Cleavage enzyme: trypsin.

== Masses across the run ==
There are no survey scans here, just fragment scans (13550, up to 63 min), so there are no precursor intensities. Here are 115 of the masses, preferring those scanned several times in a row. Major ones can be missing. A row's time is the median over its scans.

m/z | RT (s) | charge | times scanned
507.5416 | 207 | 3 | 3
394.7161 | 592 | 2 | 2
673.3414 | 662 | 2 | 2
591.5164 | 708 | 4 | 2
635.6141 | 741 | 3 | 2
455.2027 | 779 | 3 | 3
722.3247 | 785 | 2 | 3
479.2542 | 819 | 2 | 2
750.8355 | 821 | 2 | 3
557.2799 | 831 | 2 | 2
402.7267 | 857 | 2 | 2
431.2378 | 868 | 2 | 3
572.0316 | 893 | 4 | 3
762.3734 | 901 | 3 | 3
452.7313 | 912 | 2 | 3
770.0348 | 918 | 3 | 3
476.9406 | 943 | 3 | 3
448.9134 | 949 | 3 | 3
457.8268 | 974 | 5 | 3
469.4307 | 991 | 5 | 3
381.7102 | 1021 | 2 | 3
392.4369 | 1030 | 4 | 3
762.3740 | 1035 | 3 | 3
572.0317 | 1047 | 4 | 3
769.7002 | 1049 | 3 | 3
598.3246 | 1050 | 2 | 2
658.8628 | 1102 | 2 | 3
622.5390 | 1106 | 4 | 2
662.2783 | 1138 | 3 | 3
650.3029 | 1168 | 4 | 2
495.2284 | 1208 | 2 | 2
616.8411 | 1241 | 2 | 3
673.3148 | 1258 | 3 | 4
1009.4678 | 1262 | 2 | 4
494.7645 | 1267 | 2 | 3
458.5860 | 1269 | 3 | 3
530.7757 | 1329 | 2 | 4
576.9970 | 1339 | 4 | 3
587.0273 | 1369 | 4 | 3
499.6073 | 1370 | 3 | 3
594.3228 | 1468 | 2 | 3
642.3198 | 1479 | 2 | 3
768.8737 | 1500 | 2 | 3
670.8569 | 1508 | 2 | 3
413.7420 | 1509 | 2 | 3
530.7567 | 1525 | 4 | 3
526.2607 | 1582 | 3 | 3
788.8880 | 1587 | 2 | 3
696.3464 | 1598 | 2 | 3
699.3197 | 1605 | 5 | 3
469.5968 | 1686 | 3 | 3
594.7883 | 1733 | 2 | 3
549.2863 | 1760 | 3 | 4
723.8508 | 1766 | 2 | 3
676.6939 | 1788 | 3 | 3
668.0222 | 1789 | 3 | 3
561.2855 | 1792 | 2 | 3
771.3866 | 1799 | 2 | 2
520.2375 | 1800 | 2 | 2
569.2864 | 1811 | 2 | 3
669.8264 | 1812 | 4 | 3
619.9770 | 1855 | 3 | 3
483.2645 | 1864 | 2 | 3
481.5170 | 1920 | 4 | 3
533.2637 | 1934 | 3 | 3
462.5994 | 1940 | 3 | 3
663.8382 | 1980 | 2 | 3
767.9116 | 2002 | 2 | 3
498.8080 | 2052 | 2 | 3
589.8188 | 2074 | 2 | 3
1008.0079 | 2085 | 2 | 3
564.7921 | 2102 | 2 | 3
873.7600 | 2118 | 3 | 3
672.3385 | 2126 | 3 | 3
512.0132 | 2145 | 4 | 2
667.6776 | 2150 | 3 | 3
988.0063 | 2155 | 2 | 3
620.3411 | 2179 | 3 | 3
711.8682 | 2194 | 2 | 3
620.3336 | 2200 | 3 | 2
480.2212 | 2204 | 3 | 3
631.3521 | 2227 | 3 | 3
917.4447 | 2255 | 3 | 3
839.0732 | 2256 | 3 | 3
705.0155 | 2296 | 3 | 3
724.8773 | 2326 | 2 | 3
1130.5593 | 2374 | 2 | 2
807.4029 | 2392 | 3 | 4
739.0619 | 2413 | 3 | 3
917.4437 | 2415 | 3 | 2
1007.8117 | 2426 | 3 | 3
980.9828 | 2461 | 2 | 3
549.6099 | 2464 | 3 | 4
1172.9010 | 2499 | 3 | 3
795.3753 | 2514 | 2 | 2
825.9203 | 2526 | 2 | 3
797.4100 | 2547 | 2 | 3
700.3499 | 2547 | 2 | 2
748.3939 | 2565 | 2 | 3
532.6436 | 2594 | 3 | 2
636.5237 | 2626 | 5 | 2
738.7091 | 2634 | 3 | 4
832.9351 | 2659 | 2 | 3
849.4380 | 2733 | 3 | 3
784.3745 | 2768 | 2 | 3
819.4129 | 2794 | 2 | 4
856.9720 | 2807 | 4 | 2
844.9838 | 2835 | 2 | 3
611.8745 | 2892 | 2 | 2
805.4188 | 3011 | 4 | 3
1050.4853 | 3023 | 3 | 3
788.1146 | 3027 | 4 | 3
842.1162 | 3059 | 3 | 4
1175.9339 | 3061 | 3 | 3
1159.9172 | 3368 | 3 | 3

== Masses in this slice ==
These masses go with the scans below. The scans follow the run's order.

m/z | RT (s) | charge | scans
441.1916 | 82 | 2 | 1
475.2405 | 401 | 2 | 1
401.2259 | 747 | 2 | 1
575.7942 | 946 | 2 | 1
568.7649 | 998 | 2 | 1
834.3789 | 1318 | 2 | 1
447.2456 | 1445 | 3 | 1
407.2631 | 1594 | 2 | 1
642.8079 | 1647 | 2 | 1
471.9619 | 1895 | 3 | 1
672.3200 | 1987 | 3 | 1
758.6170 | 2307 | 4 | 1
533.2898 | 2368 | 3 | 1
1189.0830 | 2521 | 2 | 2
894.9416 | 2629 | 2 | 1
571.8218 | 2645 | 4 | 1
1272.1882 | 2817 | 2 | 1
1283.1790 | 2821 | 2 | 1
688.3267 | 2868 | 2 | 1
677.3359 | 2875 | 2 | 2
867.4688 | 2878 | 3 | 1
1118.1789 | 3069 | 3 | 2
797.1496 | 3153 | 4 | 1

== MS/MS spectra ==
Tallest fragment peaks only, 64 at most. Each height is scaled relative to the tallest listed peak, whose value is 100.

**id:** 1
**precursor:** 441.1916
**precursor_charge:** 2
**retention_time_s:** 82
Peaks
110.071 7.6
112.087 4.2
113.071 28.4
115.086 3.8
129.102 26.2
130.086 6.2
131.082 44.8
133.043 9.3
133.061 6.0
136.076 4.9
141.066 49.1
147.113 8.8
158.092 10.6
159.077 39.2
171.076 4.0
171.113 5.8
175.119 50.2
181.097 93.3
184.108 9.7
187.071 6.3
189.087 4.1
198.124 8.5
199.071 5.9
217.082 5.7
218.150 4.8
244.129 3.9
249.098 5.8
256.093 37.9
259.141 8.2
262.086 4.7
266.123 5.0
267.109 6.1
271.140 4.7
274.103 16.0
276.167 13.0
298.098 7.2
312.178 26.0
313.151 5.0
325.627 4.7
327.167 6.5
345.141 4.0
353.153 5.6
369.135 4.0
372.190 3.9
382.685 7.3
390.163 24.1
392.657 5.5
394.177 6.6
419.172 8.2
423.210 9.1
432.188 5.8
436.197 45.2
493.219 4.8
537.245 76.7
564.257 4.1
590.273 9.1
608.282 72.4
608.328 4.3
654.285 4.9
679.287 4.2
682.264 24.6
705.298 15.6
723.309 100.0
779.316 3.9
Possible sequences:
- GTDATC[+57.0215]TR, almost certain
Explained peaks: 112.087 = imm R-NH3; 131.082 = a2; 133.043 = imm C(cam); 141.066 = b2-H2O; 158.092 = y1-NH3; 159.077 = b2; 175.119 = y1; 187.071 = int(DA); 189.087 = int(TD-CO); 199.071 = int(TD-H2O); 217.082 = int(TD); 256.093 = b3-H2O; 259.141 = y2-NH3; 262.086 = int(TC[+57.0215]); 274.103 = b3; 276.167 = y2; 345.141 = b4; 353.153 = y6-H2O^2; 419.172 = y3-NH3; 432.188 = prec-H2O^2; 436.197 = y3; 537.245 = y4; 590.273 = y5-H2O; 608.282 = y5; 705.298 = y6-H2O; 723.309 = y6

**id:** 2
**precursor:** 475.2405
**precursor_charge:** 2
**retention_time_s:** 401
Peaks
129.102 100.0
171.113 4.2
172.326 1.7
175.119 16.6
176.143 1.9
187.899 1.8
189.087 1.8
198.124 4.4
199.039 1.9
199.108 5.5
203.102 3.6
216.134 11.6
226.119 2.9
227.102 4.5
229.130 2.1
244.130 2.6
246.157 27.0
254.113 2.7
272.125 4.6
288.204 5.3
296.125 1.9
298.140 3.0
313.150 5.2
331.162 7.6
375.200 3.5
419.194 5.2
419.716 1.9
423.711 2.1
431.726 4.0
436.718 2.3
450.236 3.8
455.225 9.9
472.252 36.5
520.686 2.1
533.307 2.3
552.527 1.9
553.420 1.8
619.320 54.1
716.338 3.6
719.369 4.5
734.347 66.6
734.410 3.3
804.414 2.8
Possible sequences:
- SKDFPEAR, almost certain
Explained peaks: 175.119 = y1; 198.124 = b2-H2O; 199.108 = b2-NH3; 216.134 = b2; 227.102 = int(PE); 229.130 = y2-NH3; 244.130 = int(KD); 246.157 = y2; 298.140 = int(PEA); 313.150 = b3-H2O; 331.162 = b3; 375.200 = y3; 431.726 = y7^2; 455.225 = y4-NH3; 472.252 = y4; 619.320 = y5; 716.338 = y6-H2O; 734.347 = y6

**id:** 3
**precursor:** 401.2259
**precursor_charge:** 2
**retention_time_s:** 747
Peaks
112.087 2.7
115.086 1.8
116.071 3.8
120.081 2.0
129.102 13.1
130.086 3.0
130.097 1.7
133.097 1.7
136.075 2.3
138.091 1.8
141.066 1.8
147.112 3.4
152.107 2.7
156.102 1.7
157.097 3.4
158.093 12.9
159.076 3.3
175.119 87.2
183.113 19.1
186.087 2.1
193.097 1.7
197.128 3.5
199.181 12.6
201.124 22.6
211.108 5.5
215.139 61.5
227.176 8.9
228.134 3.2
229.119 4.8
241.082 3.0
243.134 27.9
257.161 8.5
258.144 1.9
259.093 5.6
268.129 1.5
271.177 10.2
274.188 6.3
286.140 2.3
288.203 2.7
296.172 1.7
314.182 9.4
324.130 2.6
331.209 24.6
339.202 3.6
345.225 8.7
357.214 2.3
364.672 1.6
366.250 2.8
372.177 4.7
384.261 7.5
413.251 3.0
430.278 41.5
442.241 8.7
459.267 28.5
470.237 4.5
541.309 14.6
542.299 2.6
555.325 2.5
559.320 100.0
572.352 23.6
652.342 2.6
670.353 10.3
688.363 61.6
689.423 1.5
Possible sequences:
- LEEVGVR, almost certain
Explained peaks: 112.087 = imm R-NH3; 129.102 = int(VG-CO); 157.097 = int(VG); 158.093 = y1-NH3; 175.119 = y1; 201.124 = int(EV-CO); 211.108 = int(EV-H2O); 215.139 = a2; 229.119 = int(EV); 241.082 = int(EE-H2O); 243.134 = b2; 257.161 = y2-NH3; 259.093 = int(EE); 268.129 = int(EVG-H2O); 274.188 = y2; 286.140 = int(EVG); 314.182 = y3-NH3; 331.209 = y3; 372.177 = b3; 413.251 = y4-NH3; 430.278 = y4; 541.309 = y5-H2O; 542.299 = y5-NH3; 559.320 = y5; 670.353 = y6-H2O; 688.363 = y6

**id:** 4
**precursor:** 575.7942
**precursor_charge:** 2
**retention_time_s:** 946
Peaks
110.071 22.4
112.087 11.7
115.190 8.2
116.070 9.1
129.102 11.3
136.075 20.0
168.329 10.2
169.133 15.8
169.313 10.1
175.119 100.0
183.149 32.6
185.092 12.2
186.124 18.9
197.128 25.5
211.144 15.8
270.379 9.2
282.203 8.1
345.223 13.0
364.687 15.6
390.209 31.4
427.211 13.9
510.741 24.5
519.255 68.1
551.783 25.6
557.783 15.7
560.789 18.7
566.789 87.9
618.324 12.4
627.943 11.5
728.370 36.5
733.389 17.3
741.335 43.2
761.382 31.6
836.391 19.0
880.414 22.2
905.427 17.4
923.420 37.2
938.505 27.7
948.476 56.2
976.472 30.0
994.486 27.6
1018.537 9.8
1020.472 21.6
Possible sequences:
- LPSNVVEGSAR with a sodium ion in place of a proton (+21.982 Da); the site is not settled, highly likely
Explained peaks: 112.087 = imm R-NH3; 175.119 = y1; 183.149 = a2; 185.092 = int(PS); 211.144 = b2; 390.209 = y4; 427.211 = y8^2; 510.741 = y10-NH3^2; 519.255 = y10^2; 566.789 = prec-H2O^2; 733.389 = a7; 761.382 = b7; 836.391 = y8-NH3; 905.427 = b9; 923.420 = y9-NH3; 948.476 = a10; 976.472 = b10; 1020.472 = y10-NH3

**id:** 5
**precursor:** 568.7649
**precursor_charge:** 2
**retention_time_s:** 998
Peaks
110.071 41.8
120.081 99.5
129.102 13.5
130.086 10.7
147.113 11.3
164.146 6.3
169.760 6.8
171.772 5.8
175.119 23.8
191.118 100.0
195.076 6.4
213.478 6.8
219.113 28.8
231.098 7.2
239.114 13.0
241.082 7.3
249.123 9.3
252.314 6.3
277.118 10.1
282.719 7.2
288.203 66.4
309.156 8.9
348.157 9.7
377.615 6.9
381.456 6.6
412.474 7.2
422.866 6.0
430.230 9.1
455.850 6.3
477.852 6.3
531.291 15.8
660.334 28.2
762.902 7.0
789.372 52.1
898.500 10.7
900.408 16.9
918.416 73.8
Possible sequences:
- AFEEEQDLR, almost certain
Explained peaks: 120.081 = imm F; 175.119 = y1; 191.118 = a2; 219.113 = b2; 249.123 = int(FE-CO); 277.118 = int(FE); 288.203 = y2; 348.157 = b3; 531.291 = y4; 660.334 = y5; 789.372 = y6; 900.408 = y7-H2O; 918.416 = y7

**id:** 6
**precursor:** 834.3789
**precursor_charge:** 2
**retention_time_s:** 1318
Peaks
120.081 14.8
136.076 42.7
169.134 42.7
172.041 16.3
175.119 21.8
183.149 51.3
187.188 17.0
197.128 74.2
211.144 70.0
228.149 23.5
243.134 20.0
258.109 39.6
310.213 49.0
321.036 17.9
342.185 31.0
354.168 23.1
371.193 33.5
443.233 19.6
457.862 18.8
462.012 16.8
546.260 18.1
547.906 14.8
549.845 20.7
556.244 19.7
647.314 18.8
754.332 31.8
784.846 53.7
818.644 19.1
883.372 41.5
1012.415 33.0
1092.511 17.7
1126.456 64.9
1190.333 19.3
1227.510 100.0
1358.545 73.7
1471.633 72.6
Possible sequences:
- VPLMTNEEC[+57.0215]QAGYR, almost certain
Explained peaks: 136.076 = imm Y; 169.134 = a2; 175.119 = y1; 183.149 = int(PL-CO); 197.128 = b2; 211.144 = int(PL); 310.213 = b3; 342.185 = int(PLM); 443.233 = int(PLMT); 754.332 = y6; 784.846 = y13^2; 883.372 = y7; 1012.415 = y8; 1126.456 = y9; 1227.510 = y10; 1358.545 = y11; 1471.633 = y12

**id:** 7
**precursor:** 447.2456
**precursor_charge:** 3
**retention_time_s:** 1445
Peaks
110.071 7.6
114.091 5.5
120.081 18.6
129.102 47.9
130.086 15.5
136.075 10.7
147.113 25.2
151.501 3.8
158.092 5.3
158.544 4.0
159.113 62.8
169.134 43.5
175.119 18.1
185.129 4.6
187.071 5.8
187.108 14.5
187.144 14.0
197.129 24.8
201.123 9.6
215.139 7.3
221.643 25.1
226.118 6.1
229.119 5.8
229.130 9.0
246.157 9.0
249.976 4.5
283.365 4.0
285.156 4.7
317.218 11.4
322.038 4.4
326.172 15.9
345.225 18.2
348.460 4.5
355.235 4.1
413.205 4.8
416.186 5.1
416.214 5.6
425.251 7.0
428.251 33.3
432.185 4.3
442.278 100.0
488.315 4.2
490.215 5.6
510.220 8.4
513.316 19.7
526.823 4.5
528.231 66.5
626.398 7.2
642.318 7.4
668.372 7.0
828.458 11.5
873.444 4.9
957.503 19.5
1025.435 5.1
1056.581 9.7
Possible sequences:
- SVPVESDIAPVAR, almost certain
Explained peaks: 158.092 = y1-NH3; 159.113 = a2; 169.134 = int(VP-CO); 175.119 = y1; 185.129 = int(IA); 187.108 = b2; 197.129 = int(VP); 201.123 = int(VE-CO); 221.643 = y4^2; 229.119 = int(VE); 229.130 = y2-NH3; 246.157 = y2; 326.172 = int(PVE); 345.225 = y3; 413.205 = int(PVES); 425.251 = y4-NH3; 442.278 = y4; 513.316 = y5; 528.231 = int(PVESD); 626.398 = y6; 828.458 = y8; 957.503 = y9; 1056.581 = y10

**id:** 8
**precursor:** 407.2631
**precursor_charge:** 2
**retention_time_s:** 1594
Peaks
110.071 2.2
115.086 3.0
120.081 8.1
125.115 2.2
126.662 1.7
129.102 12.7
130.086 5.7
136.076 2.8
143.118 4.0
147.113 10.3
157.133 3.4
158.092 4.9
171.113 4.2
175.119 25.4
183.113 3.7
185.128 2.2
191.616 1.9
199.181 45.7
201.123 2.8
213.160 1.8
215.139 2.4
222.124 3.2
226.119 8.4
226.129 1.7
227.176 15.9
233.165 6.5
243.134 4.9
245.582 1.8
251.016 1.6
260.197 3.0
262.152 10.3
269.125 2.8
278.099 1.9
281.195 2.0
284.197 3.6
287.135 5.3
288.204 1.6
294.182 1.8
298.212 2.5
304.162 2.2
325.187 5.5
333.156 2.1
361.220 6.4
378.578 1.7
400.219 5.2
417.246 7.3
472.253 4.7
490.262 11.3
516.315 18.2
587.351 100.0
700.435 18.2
Possible sequences:
- LLAVLER, almost certain
Explained peaks: 143.118 = int(AV-CO); 157.133 = int(LA-CO); 158.092 = y1-NH3; 171.113 = int(AV); 175.119 = y1; 185.128 = int(LA); 199.181 = a2; 213.160 = int(VL); 215.139 = int(LE-CO); 227.176 = b2; 243.134 = int(LE); 284.197 = int(LAV); 287.135 = y2-NH3; 294.182 = y5^2; 298.212 = b3; 304.162 = y2; 400.219 = y3-NH3; 417.246 = y3; 516.315 = y4; 587.351 = y5; 700.435 = y6

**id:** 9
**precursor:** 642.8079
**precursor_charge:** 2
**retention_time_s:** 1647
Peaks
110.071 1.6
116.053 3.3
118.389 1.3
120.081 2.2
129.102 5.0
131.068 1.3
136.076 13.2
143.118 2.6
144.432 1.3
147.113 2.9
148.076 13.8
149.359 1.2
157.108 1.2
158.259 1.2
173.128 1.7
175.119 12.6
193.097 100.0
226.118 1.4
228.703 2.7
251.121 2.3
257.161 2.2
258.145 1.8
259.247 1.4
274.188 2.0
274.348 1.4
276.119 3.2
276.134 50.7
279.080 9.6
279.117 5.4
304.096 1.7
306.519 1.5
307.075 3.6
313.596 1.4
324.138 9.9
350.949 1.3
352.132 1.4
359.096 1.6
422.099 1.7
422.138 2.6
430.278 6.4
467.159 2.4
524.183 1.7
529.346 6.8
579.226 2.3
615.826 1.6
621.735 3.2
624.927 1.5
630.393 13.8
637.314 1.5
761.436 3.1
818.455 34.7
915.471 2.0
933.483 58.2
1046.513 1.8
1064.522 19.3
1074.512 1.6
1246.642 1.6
Possible sequences:
- [+57.0215]-YMDGMTVGVVR, more likely than not
Explained peaks: 136.076 = imm Y; 157.108 = y1-H2O; 175.119 = y1; 193.097 = a1; 257.161 = y2-NH3; 258.145 = int(TVG); 274.188 = y2; 304.096 = int(MDG); 324.138 = a2; 352.132 = b2; 430.278 = y4; 467.159 = b3; 524.183 = b4; 529.346 = y5; 630.393 = y6; 761.436 = y7; 818.455 = y8; 915.471 = y9-H2O; 933.483 = y9; 1046.513 = y10-H2O; 1064.522 = y10

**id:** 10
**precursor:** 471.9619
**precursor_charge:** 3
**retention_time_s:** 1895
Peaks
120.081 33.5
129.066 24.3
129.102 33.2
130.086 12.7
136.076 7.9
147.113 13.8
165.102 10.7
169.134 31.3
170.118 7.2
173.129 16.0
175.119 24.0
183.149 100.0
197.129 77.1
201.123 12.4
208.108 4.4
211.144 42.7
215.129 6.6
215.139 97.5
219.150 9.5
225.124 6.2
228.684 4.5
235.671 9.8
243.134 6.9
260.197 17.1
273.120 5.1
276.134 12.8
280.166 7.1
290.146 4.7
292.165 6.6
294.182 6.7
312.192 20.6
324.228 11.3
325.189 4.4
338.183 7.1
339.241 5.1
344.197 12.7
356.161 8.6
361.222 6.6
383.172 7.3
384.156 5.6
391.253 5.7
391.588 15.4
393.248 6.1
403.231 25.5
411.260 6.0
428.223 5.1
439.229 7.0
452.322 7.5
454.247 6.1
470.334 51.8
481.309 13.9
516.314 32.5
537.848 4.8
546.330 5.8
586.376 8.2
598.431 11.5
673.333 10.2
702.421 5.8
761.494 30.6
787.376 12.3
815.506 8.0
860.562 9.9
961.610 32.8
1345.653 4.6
Possible sequences:
- EIPITVYKPIIK, almost certain
Explained peaks: 129.102 = y1-H2O; 130.086 = y1-NH3; 136.076 = imm Y; 147.113 = y1; 215.139 = a2; 225.124 = b2-H2O; 235.671 = y4^2; 243.134 = b2; 260.197 = y2; 312.192 = a3; 324.228 = int(IPI); 339.241 = int(KPI); 391.253 = y10^3; 411.260 = int(PITV); 452.322 = y4-H2O; 470.334 = y4; 481.309 = y8^2; 537.848 = y9^2; 586.376 = y10^2; 598.431 = y5; 702.421 = int(PITVYK); 761.494 = y6; 860.562 = y7; 961.610 = y8
Another precursor seems to contribute: SLHTYANILLDR, 3+, precursor 472.59. Ions: 175.119 = y1; 201.123 = b2; 290.146 = y2; 338.183 = b3; 403.231 = y3; 439.229 = b4; 516.314 = y4; 673.333 = b6; 787.376 = b7

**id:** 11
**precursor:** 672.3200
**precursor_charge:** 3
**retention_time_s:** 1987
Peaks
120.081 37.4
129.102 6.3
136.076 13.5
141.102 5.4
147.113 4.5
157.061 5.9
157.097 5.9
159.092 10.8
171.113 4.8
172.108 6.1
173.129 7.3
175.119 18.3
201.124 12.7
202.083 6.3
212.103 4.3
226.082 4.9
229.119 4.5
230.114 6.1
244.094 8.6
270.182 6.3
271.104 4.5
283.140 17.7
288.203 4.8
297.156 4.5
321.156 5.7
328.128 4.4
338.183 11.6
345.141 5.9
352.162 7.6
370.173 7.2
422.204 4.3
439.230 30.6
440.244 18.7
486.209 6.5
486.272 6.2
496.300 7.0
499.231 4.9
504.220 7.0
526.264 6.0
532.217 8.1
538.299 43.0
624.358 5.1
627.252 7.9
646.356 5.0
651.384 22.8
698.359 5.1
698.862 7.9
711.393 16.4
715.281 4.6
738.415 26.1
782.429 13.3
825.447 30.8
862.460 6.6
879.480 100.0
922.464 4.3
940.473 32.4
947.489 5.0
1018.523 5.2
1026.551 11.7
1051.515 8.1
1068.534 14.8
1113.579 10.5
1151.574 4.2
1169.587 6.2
Possible sequences:
- GGSSGWGGSLTQDSSLVTYR, almost certain
Explained peaks: 136.076 = imm Y; 159.092 = imm W; 173.129 = int(SL-CO); 175.119 = y1; 201.124 = int(SL); 202.083 = b3; 212.103 = int(TQ-H2O); 230.114 = int(TQ); 244.094 = int(QD); 271.104 = b4-H2O; 321.156 = y2-NH3; 328.128 = b5-H2O; 338.183 = y2; 345.141 = int(TQD); 422.204 = y3-NH3; 439.230 = y3; 504.220 = a6; 532.217 = b6; 538.299 = y4; 651.384 = y5; 715.281 = b9-H2O; 738.415 = y6; 825.447 = y7; 922.464 = y8-H2O; 940.473 = y8; 1051.515 = y9-NH3; 1068.534 = y9; 1151.574 = y10-H2O; 1169.587 = y10
Another precursor seems to contribute: VGLNFSPGQSFPASQAHLR, 3+, precursor 671.68. Ions: 157.097 = b2; 270.182 = b3; 288.203 = y2; 496.300 = y4; 624.358 = y5; 711.393 = y6; 782.429 = y7; 879.480 = y8; 1026.551 = y9; 1113.579 = y10

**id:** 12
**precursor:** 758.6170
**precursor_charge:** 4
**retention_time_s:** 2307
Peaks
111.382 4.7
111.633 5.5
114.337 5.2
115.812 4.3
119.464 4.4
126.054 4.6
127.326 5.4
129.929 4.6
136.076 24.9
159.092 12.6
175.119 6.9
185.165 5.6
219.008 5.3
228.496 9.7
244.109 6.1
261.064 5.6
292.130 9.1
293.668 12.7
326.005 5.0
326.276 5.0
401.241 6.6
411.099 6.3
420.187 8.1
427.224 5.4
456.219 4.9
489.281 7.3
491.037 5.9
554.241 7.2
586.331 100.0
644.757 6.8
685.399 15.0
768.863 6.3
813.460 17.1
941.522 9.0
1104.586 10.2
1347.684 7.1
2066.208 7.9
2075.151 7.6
Possible sequences:
- VSITC[+57.0215]SGSSNNIGSYGVGWYQQVPGSGLR picked at isotope +1, highly likely
Explained peaks: 136.076 = imm Y; 159.092 = imm W; 175.119 = y1; 244.109 = int(GW); 292.130 = int(YQ); 293.668 = y6^2; 401.241 = b4; 420.187 = int(YQQ); 489.281 = y5; 586.331 = y6; 685.399 = y7; 813.460 = y8; 941.522 = y9; 1104.586 = y10; 1347.684 = y12

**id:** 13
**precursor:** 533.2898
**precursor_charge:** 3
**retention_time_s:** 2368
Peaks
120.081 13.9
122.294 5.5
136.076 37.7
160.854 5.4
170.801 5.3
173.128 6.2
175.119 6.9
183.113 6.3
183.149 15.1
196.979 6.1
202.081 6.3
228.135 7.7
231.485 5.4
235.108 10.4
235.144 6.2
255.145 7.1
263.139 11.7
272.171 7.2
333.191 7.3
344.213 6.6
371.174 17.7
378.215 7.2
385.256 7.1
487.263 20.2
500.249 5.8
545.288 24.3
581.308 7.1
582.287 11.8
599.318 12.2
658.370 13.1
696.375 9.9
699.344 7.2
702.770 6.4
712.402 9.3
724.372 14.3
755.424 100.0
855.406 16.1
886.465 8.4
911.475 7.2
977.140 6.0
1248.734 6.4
Possible sequences:
- VAINSNIMPIC[+57.0215]LPR, almost certain
Explained peaks: 175.119 = y1; 202.081 = int(NS); 228.135 = int(IN); 255.145 = y2-NH3; 272.171 = y2; 371.174 = int(PIC[+57.0215]); 378.215 = y6^2; 385.256 = y3; 545.288 = y4; 581.308 = b6-H2O; 582.287 = b6-NH3; 599.318 = b6; 658.370 = y5; 712.402 = b7; 755.424 = y6; 886.465 = y7

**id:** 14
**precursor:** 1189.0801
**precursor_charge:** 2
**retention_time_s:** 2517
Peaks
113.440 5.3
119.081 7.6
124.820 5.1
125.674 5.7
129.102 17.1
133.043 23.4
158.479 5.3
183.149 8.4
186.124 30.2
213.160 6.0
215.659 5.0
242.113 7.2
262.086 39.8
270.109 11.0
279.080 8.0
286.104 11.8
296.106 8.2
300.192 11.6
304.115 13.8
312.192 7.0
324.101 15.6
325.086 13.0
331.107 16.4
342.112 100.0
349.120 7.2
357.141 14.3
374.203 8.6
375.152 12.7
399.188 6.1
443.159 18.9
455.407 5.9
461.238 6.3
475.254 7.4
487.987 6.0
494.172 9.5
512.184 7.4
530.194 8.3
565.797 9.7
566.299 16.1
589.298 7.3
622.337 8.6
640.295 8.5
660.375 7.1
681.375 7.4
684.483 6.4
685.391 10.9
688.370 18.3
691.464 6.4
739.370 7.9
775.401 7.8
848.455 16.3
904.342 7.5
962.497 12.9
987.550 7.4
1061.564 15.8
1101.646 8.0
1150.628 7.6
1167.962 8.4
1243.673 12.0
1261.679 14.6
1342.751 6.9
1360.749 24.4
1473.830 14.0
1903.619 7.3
Possible sequences:
- STGKPTLYNVSLVLSDTASTC[+57.0215]Y, almost certain
Explained peaks: 133.043 = imm C(cam); 286.104 = int(SDT-H2O); 300.192 = int(VSL); 304.115 = int(SDT); 312.192 = int(PTL); 324.101 = y2-H2O; 331.107 = int(STC[+57.0215]-H2O); 342.112 = y2; 349.120 = int(STC[+57.0215]); 374.203 = b4; 375.152 = int(SDTA); 443.159 = y3; 475.254 = int(PTLY); 512.184 = y4-H2O; 530.194 = y4; 565.797 = b11-H2O^2; 589.298 = int(PTLYN); 622.337 = b12-H2O^2; 685.391 = b7; 688.370 = int(PTLYNV); 848.455 = b8; 904.342 = y8; 962.497 = b9; 1061.564 = b10; 1243.673 = b12-H2O; 1261.679 = b12; 1342.751 = b13-H2O; 1360.749 = b13; 1473.830 = b14

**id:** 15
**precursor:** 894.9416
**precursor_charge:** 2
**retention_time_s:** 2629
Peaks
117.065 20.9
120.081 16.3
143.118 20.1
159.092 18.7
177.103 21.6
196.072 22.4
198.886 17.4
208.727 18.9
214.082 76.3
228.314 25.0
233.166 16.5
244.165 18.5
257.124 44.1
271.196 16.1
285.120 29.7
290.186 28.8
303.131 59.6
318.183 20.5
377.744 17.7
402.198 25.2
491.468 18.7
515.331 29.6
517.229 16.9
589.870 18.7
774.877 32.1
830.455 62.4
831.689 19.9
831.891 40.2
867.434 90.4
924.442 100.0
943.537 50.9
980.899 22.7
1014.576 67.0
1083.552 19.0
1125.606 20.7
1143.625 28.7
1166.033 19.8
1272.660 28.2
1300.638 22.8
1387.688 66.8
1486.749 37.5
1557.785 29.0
Possible sequences:
- [+57.0215]-SSAVDEEALWEQLVR, more likely than not
Explained peaks: 117.065 = a1; 159.092 = imm W; 214.082 = b2-H2O; 285.120 = b3-H2O; 303.131 = b3; 402.198 = b4; 515.331 = y4; 517.229 = b5; 830.455 = y6; 943.537 = y7; 1014.576 = y8; 1125.606 = y9-H2O; 1143.625 = y9; 1272.660 = y10; 1387.688 = y11; 1486.749 = y12; 1557.785 = y13

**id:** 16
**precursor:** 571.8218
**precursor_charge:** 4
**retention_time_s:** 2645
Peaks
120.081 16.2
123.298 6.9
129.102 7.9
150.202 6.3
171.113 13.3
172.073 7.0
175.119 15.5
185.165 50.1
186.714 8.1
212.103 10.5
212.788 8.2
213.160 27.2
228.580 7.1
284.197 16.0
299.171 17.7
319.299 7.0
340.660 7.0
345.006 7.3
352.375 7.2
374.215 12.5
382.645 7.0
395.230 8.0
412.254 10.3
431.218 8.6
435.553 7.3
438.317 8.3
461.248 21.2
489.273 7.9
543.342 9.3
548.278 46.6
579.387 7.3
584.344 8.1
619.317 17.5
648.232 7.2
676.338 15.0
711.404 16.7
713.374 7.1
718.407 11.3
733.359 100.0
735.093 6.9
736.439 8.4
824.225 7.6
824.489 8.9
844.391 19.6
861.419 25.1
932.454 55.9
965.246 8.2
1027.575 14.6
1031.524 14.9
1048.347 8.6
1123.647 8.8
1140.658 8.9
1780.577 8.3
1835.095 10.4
Possible sequences:
- VLSSLQTIQGLLVAQGGASSQAR, almost certain
Explained peaks: 171.113 = int(GL); 175.119 = y1; 185.165 = a2; 213.160 = b2; 284.197 = int(GLL); 299.171 = int(IQG); 374.215 = y3; 412.254 = int(IQGL); 461.248 = y4; 548.278 = y5; 619.317 = y6; 676.338 = y7; 711.404 = b7-H2O; 713.374 = y15-NH3^2; 733.359 = y8; 824.489 = b8-H2O; 844.391 = y9-NH3; 861.419 = y9; 932.454 = y10; 1027.575 = b10; 1031.524 = y11; 1123.647 = b11-NH3; 1140.658 = b11

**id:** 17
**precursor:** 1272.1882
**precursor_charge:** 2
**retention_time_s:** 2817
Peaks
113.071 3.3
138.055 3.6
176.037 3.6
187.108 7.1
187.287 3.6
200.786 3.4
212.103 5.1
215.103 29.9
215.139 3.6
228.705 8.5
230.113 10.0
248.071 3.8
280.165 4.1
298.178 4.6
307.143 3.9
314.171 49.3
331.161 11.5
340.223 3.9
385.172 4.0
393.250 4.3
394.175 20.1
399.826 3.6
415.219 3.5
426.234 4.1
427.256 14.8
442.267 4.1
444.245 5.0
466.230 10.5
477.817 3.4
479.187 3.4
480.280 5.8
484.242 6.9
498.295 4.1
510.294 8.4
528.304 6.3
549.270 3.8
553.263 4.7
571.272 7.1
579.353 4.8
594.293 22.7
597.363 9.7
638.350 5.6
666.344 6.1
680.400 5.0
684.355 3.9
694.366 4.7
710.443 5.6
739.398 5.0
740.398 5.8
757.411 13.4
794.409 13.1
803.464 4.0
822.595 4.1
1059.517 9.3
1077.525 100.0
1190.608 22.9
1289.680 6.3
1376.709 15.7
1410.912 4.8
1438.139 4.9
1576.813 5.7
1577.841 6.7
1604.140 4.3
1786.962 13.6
Possible sequences:
- DVVLTQTPLSLSVIPGETVSISC[+57.0215]K, almost certain
Explained peaks: 187.108 = a2; 212.103 = int(TQ-H2O); 215.103 = b2; 215.139 = int(LT); 230.113 = int(TQ); 248.071 = int(SC[+57.0215]); 280.165 = int(PLS-H2O); 298.178 = int(PLS); 307.143 = y2; 314.171 = b3; 331.161 = int(TQT); 385.172 = int(PGET); 394.175 = y3; 427.256 = b4; 442.267 = int(VLTQ); 444.245 = int(LTQT); 484.242 = int(PGETV); 498.295 = int(PLSLS); 510.294 = b5-H2O; 528.304 = b5; 571.272 = int(PGETVS); 594.293 = y5; 597.363 = int(PLSLSV); 638.350 = b6-H2O; 739.398 = b7-H2O; 757.411 = b7; 794.409 = y7; 1059.517 = y10-H2O; 1077.525 = y10; 1190.608 = y11; 1289.680 = y12; 1376.709 = y13; 1576.813 = y15; 1786.962 = y17

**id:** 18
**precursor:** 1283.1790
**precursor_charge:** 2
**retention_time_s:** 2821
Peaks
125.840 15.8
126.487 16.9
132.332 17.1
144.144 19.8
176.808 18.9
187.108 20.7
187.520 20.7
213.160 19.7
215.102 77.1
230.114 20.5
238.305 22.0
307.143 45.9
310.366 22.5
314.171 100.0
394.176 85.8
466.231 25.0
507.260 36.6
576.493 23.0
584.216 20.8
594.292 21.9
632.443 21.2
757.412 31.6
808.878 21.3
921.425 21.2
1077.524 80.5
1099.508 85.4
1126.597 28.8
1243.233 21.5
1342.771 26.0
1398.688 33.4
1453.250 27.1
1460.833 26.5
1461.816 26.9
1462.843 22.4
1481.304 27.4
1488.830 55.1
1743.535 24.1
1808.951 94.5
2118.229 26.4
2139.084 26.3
Possible sequences:
- DVVLTQTPLSLSVIPGETVSISC[+57.0215]K plus a sodium ion in place of a proton (+21.982 Da), site not determined, about even
Explained peaks: 187.108 = a2; 213.160 = int(VL); 215.102 = b2; 230.114 = int(TQ); 307.143 = y2; 314.171 = b3; 394.176 = y3; 507.260 = y4; 594.292 = y5; 757.412 = b7; 1099.508 = y10; 1126.597 = y21^2; 1398.688 = y13; 1808.951 = y17; 2139.084 = y20

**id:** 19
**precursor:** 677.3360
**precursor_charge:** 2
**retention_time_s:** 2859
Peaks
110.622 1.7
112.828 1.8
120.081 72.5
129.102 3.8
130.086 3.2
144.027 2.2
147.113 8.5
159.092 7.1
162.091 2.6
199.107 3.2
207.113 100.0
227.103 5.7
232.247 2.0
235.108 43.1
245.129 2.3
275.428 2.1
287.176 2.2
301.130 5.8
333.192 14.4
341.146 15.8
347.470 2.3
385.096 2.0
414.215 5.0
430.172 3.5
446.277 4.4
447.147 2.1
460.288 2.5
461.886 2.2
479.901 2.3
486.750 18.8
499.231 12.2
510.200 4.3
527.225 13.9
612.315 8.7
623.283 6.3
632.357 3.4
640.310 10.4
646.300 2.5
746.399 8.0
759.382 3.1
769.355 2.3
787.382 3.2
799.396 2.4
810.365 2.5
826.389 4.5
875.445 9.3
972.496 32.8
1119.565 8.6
Possible sequences:
- SFFPENWLWK, almost certain
Explained peaks: 120.081 = imm F; 129.102 = y1-H2O; 130.086 = y1-NH3; 147.113 = y1; 159.092 = imm W; 199.107 = int(PE-CO); 207.113 = a2; 227.103 = int(PE); 235.108 = b2; 245.129 = int(FP); 301.130 = int(NW); 333.192 = y2; 341.146 = int(PEN); 414.215 = int(NWL); 430.172 = int(ENW); 446.277 = y3; 486.750 = y7^2; 527.225 = int(PENW); 632.357 = y4; 640.310 = int(PENWL); 746.399 = y5; 826.389 = int(PENWLW); 875.445 = y6; 972.496 = y7; 1119.565 = y8

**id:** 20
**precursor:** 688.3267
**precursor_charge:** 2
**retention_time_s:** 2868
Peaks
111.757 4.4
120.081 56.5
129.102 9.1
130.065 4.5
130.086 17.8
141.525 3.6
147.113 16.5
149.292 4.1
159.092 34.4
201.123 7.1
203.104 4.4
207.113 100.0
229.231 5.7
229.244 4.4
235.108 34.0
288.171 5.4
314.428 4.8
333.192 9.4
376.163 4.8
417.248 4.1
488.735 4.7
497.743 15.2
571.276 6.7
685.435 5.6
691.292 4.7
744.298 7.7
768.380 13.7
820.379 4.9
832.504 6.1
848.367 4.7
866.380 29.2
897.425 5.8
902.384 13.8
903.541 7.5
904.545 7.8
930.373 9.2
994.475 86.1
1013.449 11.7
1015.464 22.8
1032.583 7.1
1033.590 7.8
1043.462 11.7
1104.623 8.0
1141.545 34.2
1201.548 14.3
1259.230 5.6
Relative to scan 19, this peptide measures about 21.98 Da heavier. Recurring here: scan 19's b2, y1 and y2. Shifted by that mass, divided by the ion's charge: that scan's y6 to 897.425, y7 to 994.475, y7^2 to 497.743, y8 to 1141.545.
Possible sequences:
- SFFPENWLWK and a sodium ion in place of a proton (+21.982 Da), position not fixed by the fragments, highly likely
Explained peaks: 120.081 = imm F; 129.102 = y1-H2O; 130.086 = y1-NH3; 147.113 = y1; 159.092 = imm W; 207.113 = a2; 235.108 = b2; 333.192 = y2; 488.735 = y7-H2O^2; 497.743 = y7^2; 571.276 = y8^2; 744.298 = b6; 848.367 = int(PE[+21.9819]NWLW); 897.425 = y6; 902.384 = a7; 930.373 = b7; 994.475 = y7; 1015.464 = a8; 1043.462 = b8; 1141.545 = y8

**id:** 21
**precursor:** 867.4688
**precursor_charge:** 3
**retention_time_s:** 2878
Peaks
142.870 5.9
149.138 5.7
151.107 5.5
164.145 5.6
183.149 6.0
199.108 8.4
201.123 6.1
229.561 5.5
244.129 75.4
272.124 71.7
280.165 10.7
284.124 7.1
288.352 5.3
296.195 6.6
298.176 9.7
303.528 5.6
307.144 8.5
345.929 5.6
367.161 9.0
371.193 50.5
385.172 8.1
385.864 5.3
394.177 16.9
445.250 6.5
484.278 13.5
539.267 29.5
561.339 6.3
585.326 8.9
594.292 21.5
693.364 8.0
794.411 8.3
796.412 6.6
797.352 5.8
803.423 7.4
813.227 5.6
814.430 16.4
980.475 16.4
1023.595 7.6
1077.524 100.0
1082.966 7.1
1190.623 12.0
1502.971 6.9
Relative to scan 17, this peptide measures about 57.02 Da heavier. Recurring here: that scan's y2, y3, y5, y7 and y10. Moved by the same mass: scan 17's b2 to 272.124, b3 to 371.193, b4 to 484.278, b5 to 585.326, b7 to 814.430.
Possible sequences:
- [+57.0215]-DVVLTQTPLSLSVIPGETVSISC[+57.0215]K, more likely than not
Explained peaks: 199.108 = int(TP); 201.123 = int(LS); 244.129 = a2; 272.124 = b2; 280.165 = int(PLS-H2O); 284.124 = int(PGE); 298.176 = int(PLS); 307.144 = y2; 371.193 = b3; 385.172 = int(PGET); 394.177 = y3; 484.278 = b4; 539.267 = y10^2; 585.326 = b5; 594.292 = y5; 693.364 = y6; 794.411 = y7; 814.430 = b7; 980.475 = y9; 1077.524 = y10

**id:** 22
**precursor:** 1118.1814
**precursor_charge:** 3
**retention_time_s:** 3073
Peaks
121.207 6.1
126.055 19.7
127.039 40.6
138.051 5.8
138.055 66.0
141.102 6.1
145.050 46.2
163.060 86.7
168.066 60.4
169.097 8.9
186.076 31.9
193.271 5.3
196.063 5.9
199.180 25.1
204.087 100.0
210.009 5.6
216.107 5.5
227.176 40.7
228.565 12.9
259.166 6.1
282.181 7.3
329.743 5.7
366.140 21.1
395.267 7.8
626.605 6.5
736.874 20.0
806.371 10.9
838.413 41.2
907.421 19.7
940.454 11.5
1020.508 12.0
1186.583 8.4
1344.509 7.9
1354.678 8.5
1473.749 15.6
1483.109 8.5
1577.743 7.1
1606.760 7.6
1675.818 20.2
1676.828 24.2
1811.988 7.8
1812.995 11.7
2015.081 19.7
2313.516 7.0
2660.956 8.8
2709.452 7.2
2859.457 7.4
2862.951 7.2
Possible sequences:
- ILIPALGN[+1540.5285]ITYDFSFK, highly likely
Explained peaks: 138.055 = ox HexNAc fragment; 141.102 = int(PA-CO); 168.066 = ox HexNAc-2H2O; 169.097 = int(PA); 186.076 = ox HexNAc-H2O; 199.180 = a2; 204.087 = ox HexNAc; 227.176 = b2; 282.181 = int(IPA); 366.140 = ox HexHexNAc; 395.267 = int(LIPA); 736.874 = y13^2; 806.371 = y6; 907.421 = y7; 1020.508 = y8; 1811.988 = Y0; 1812.995 = Y0 isotope; 2015.081 = Y1

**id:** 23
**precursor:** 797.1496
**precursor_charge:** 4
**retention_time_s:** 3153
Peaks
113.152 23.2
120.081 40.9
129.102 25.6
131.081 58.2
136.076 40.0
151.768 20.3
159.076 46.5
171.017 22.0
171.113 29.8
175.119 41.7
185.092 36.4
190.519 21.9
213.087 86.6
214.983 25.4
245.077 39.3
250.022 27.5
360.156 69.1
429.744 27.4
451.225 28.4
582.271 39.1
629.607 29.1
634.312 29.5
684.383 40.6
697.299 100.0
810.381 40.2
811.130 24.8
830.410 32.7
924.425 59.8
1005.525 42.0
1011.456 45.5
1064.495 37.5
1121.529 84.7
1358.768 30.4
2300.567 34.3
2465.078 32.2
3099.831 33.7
Possible sequences:
- SAVDELVGIDYSLLKDPVASTSNLDMEFR picked at isotope +1, highly likely
Explained peaks: 120.081 = imm F; 131.081 = a2; 136.076 = imm Y; 159.076 = b2; 175.119 = y1; 360.156 = int(LDM); 582.271 = y4; 697.299 = y5; 810.381 = y6; 924.425 = y7; 1011.456 = y8

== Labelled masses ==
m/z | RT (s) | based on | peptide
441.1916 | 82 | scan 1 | GTDATC[+57.0215]TR
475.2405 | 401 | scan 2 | SKDFPEAR
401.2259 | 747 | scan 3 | LEEVGVR
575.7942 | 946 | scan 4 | LPSNVVEGSAR with a sodium ion in place of a proton (+21.982 Da) (unlocalised)
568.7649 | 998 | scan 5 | AFEEEQDLR
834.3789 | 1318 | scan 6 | VPLMTNEEC[+57.0215]QAGYR
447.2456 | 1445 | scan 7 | SVPVESDIAPVAR
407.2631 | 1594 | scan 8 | LLAVLER
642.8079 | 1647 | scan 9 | [+57.0215]-YMDGMTVGVVR (uncertain)
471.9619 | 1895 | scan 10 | EIPITVYKPIIK
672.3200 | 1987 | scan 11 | GGSSGWGGSLTQDSSLVTYR
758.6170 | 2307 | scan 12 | VSITC[+57.0215]SGSSNNIGSYGVGWYQQVPGSGLR picked at isotope +1
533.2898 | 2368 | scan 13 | VAINSNIMPIC[+57.0215]LPR
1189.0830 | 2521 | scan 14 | STGKPTLYNVSLVLSDTASTC[+57.0215]Y
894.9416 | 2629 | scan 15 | [+57.0215]-SSAVDEEALWEQLVR (uncertain)
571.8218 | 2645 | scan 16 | VLSSLQTIQGLLVAQGGASSQAR
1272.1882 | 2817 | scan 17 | DVVLTQTPLSLSVIPGETVSISC[+57.0215]K
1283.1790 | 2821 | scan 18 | DVVLTQTPLSLSVIPGETVSISC[+57.0215]K + a sodium ion in place of a proton (+21.982 Da) (site open) (only a guess)
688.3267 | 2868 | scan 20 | SFFPENWLWK, carrying a sodium ion in place of a proton (+21.982 Da) at an undetermined site
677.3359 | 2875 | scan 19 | SFFPENWLWK
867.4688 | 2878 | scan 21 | [+57.0215]-DVVLTQTPLSLSVIPGETVSISC[+57.0215]K (uncertain)
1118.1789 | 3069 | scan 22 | ILIPALGN[+1540.5285]ITYDFSFK
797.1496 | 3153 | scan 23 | SAVDELVGIDYSLLKDPVASTSNLDMEFR picked at isotope +1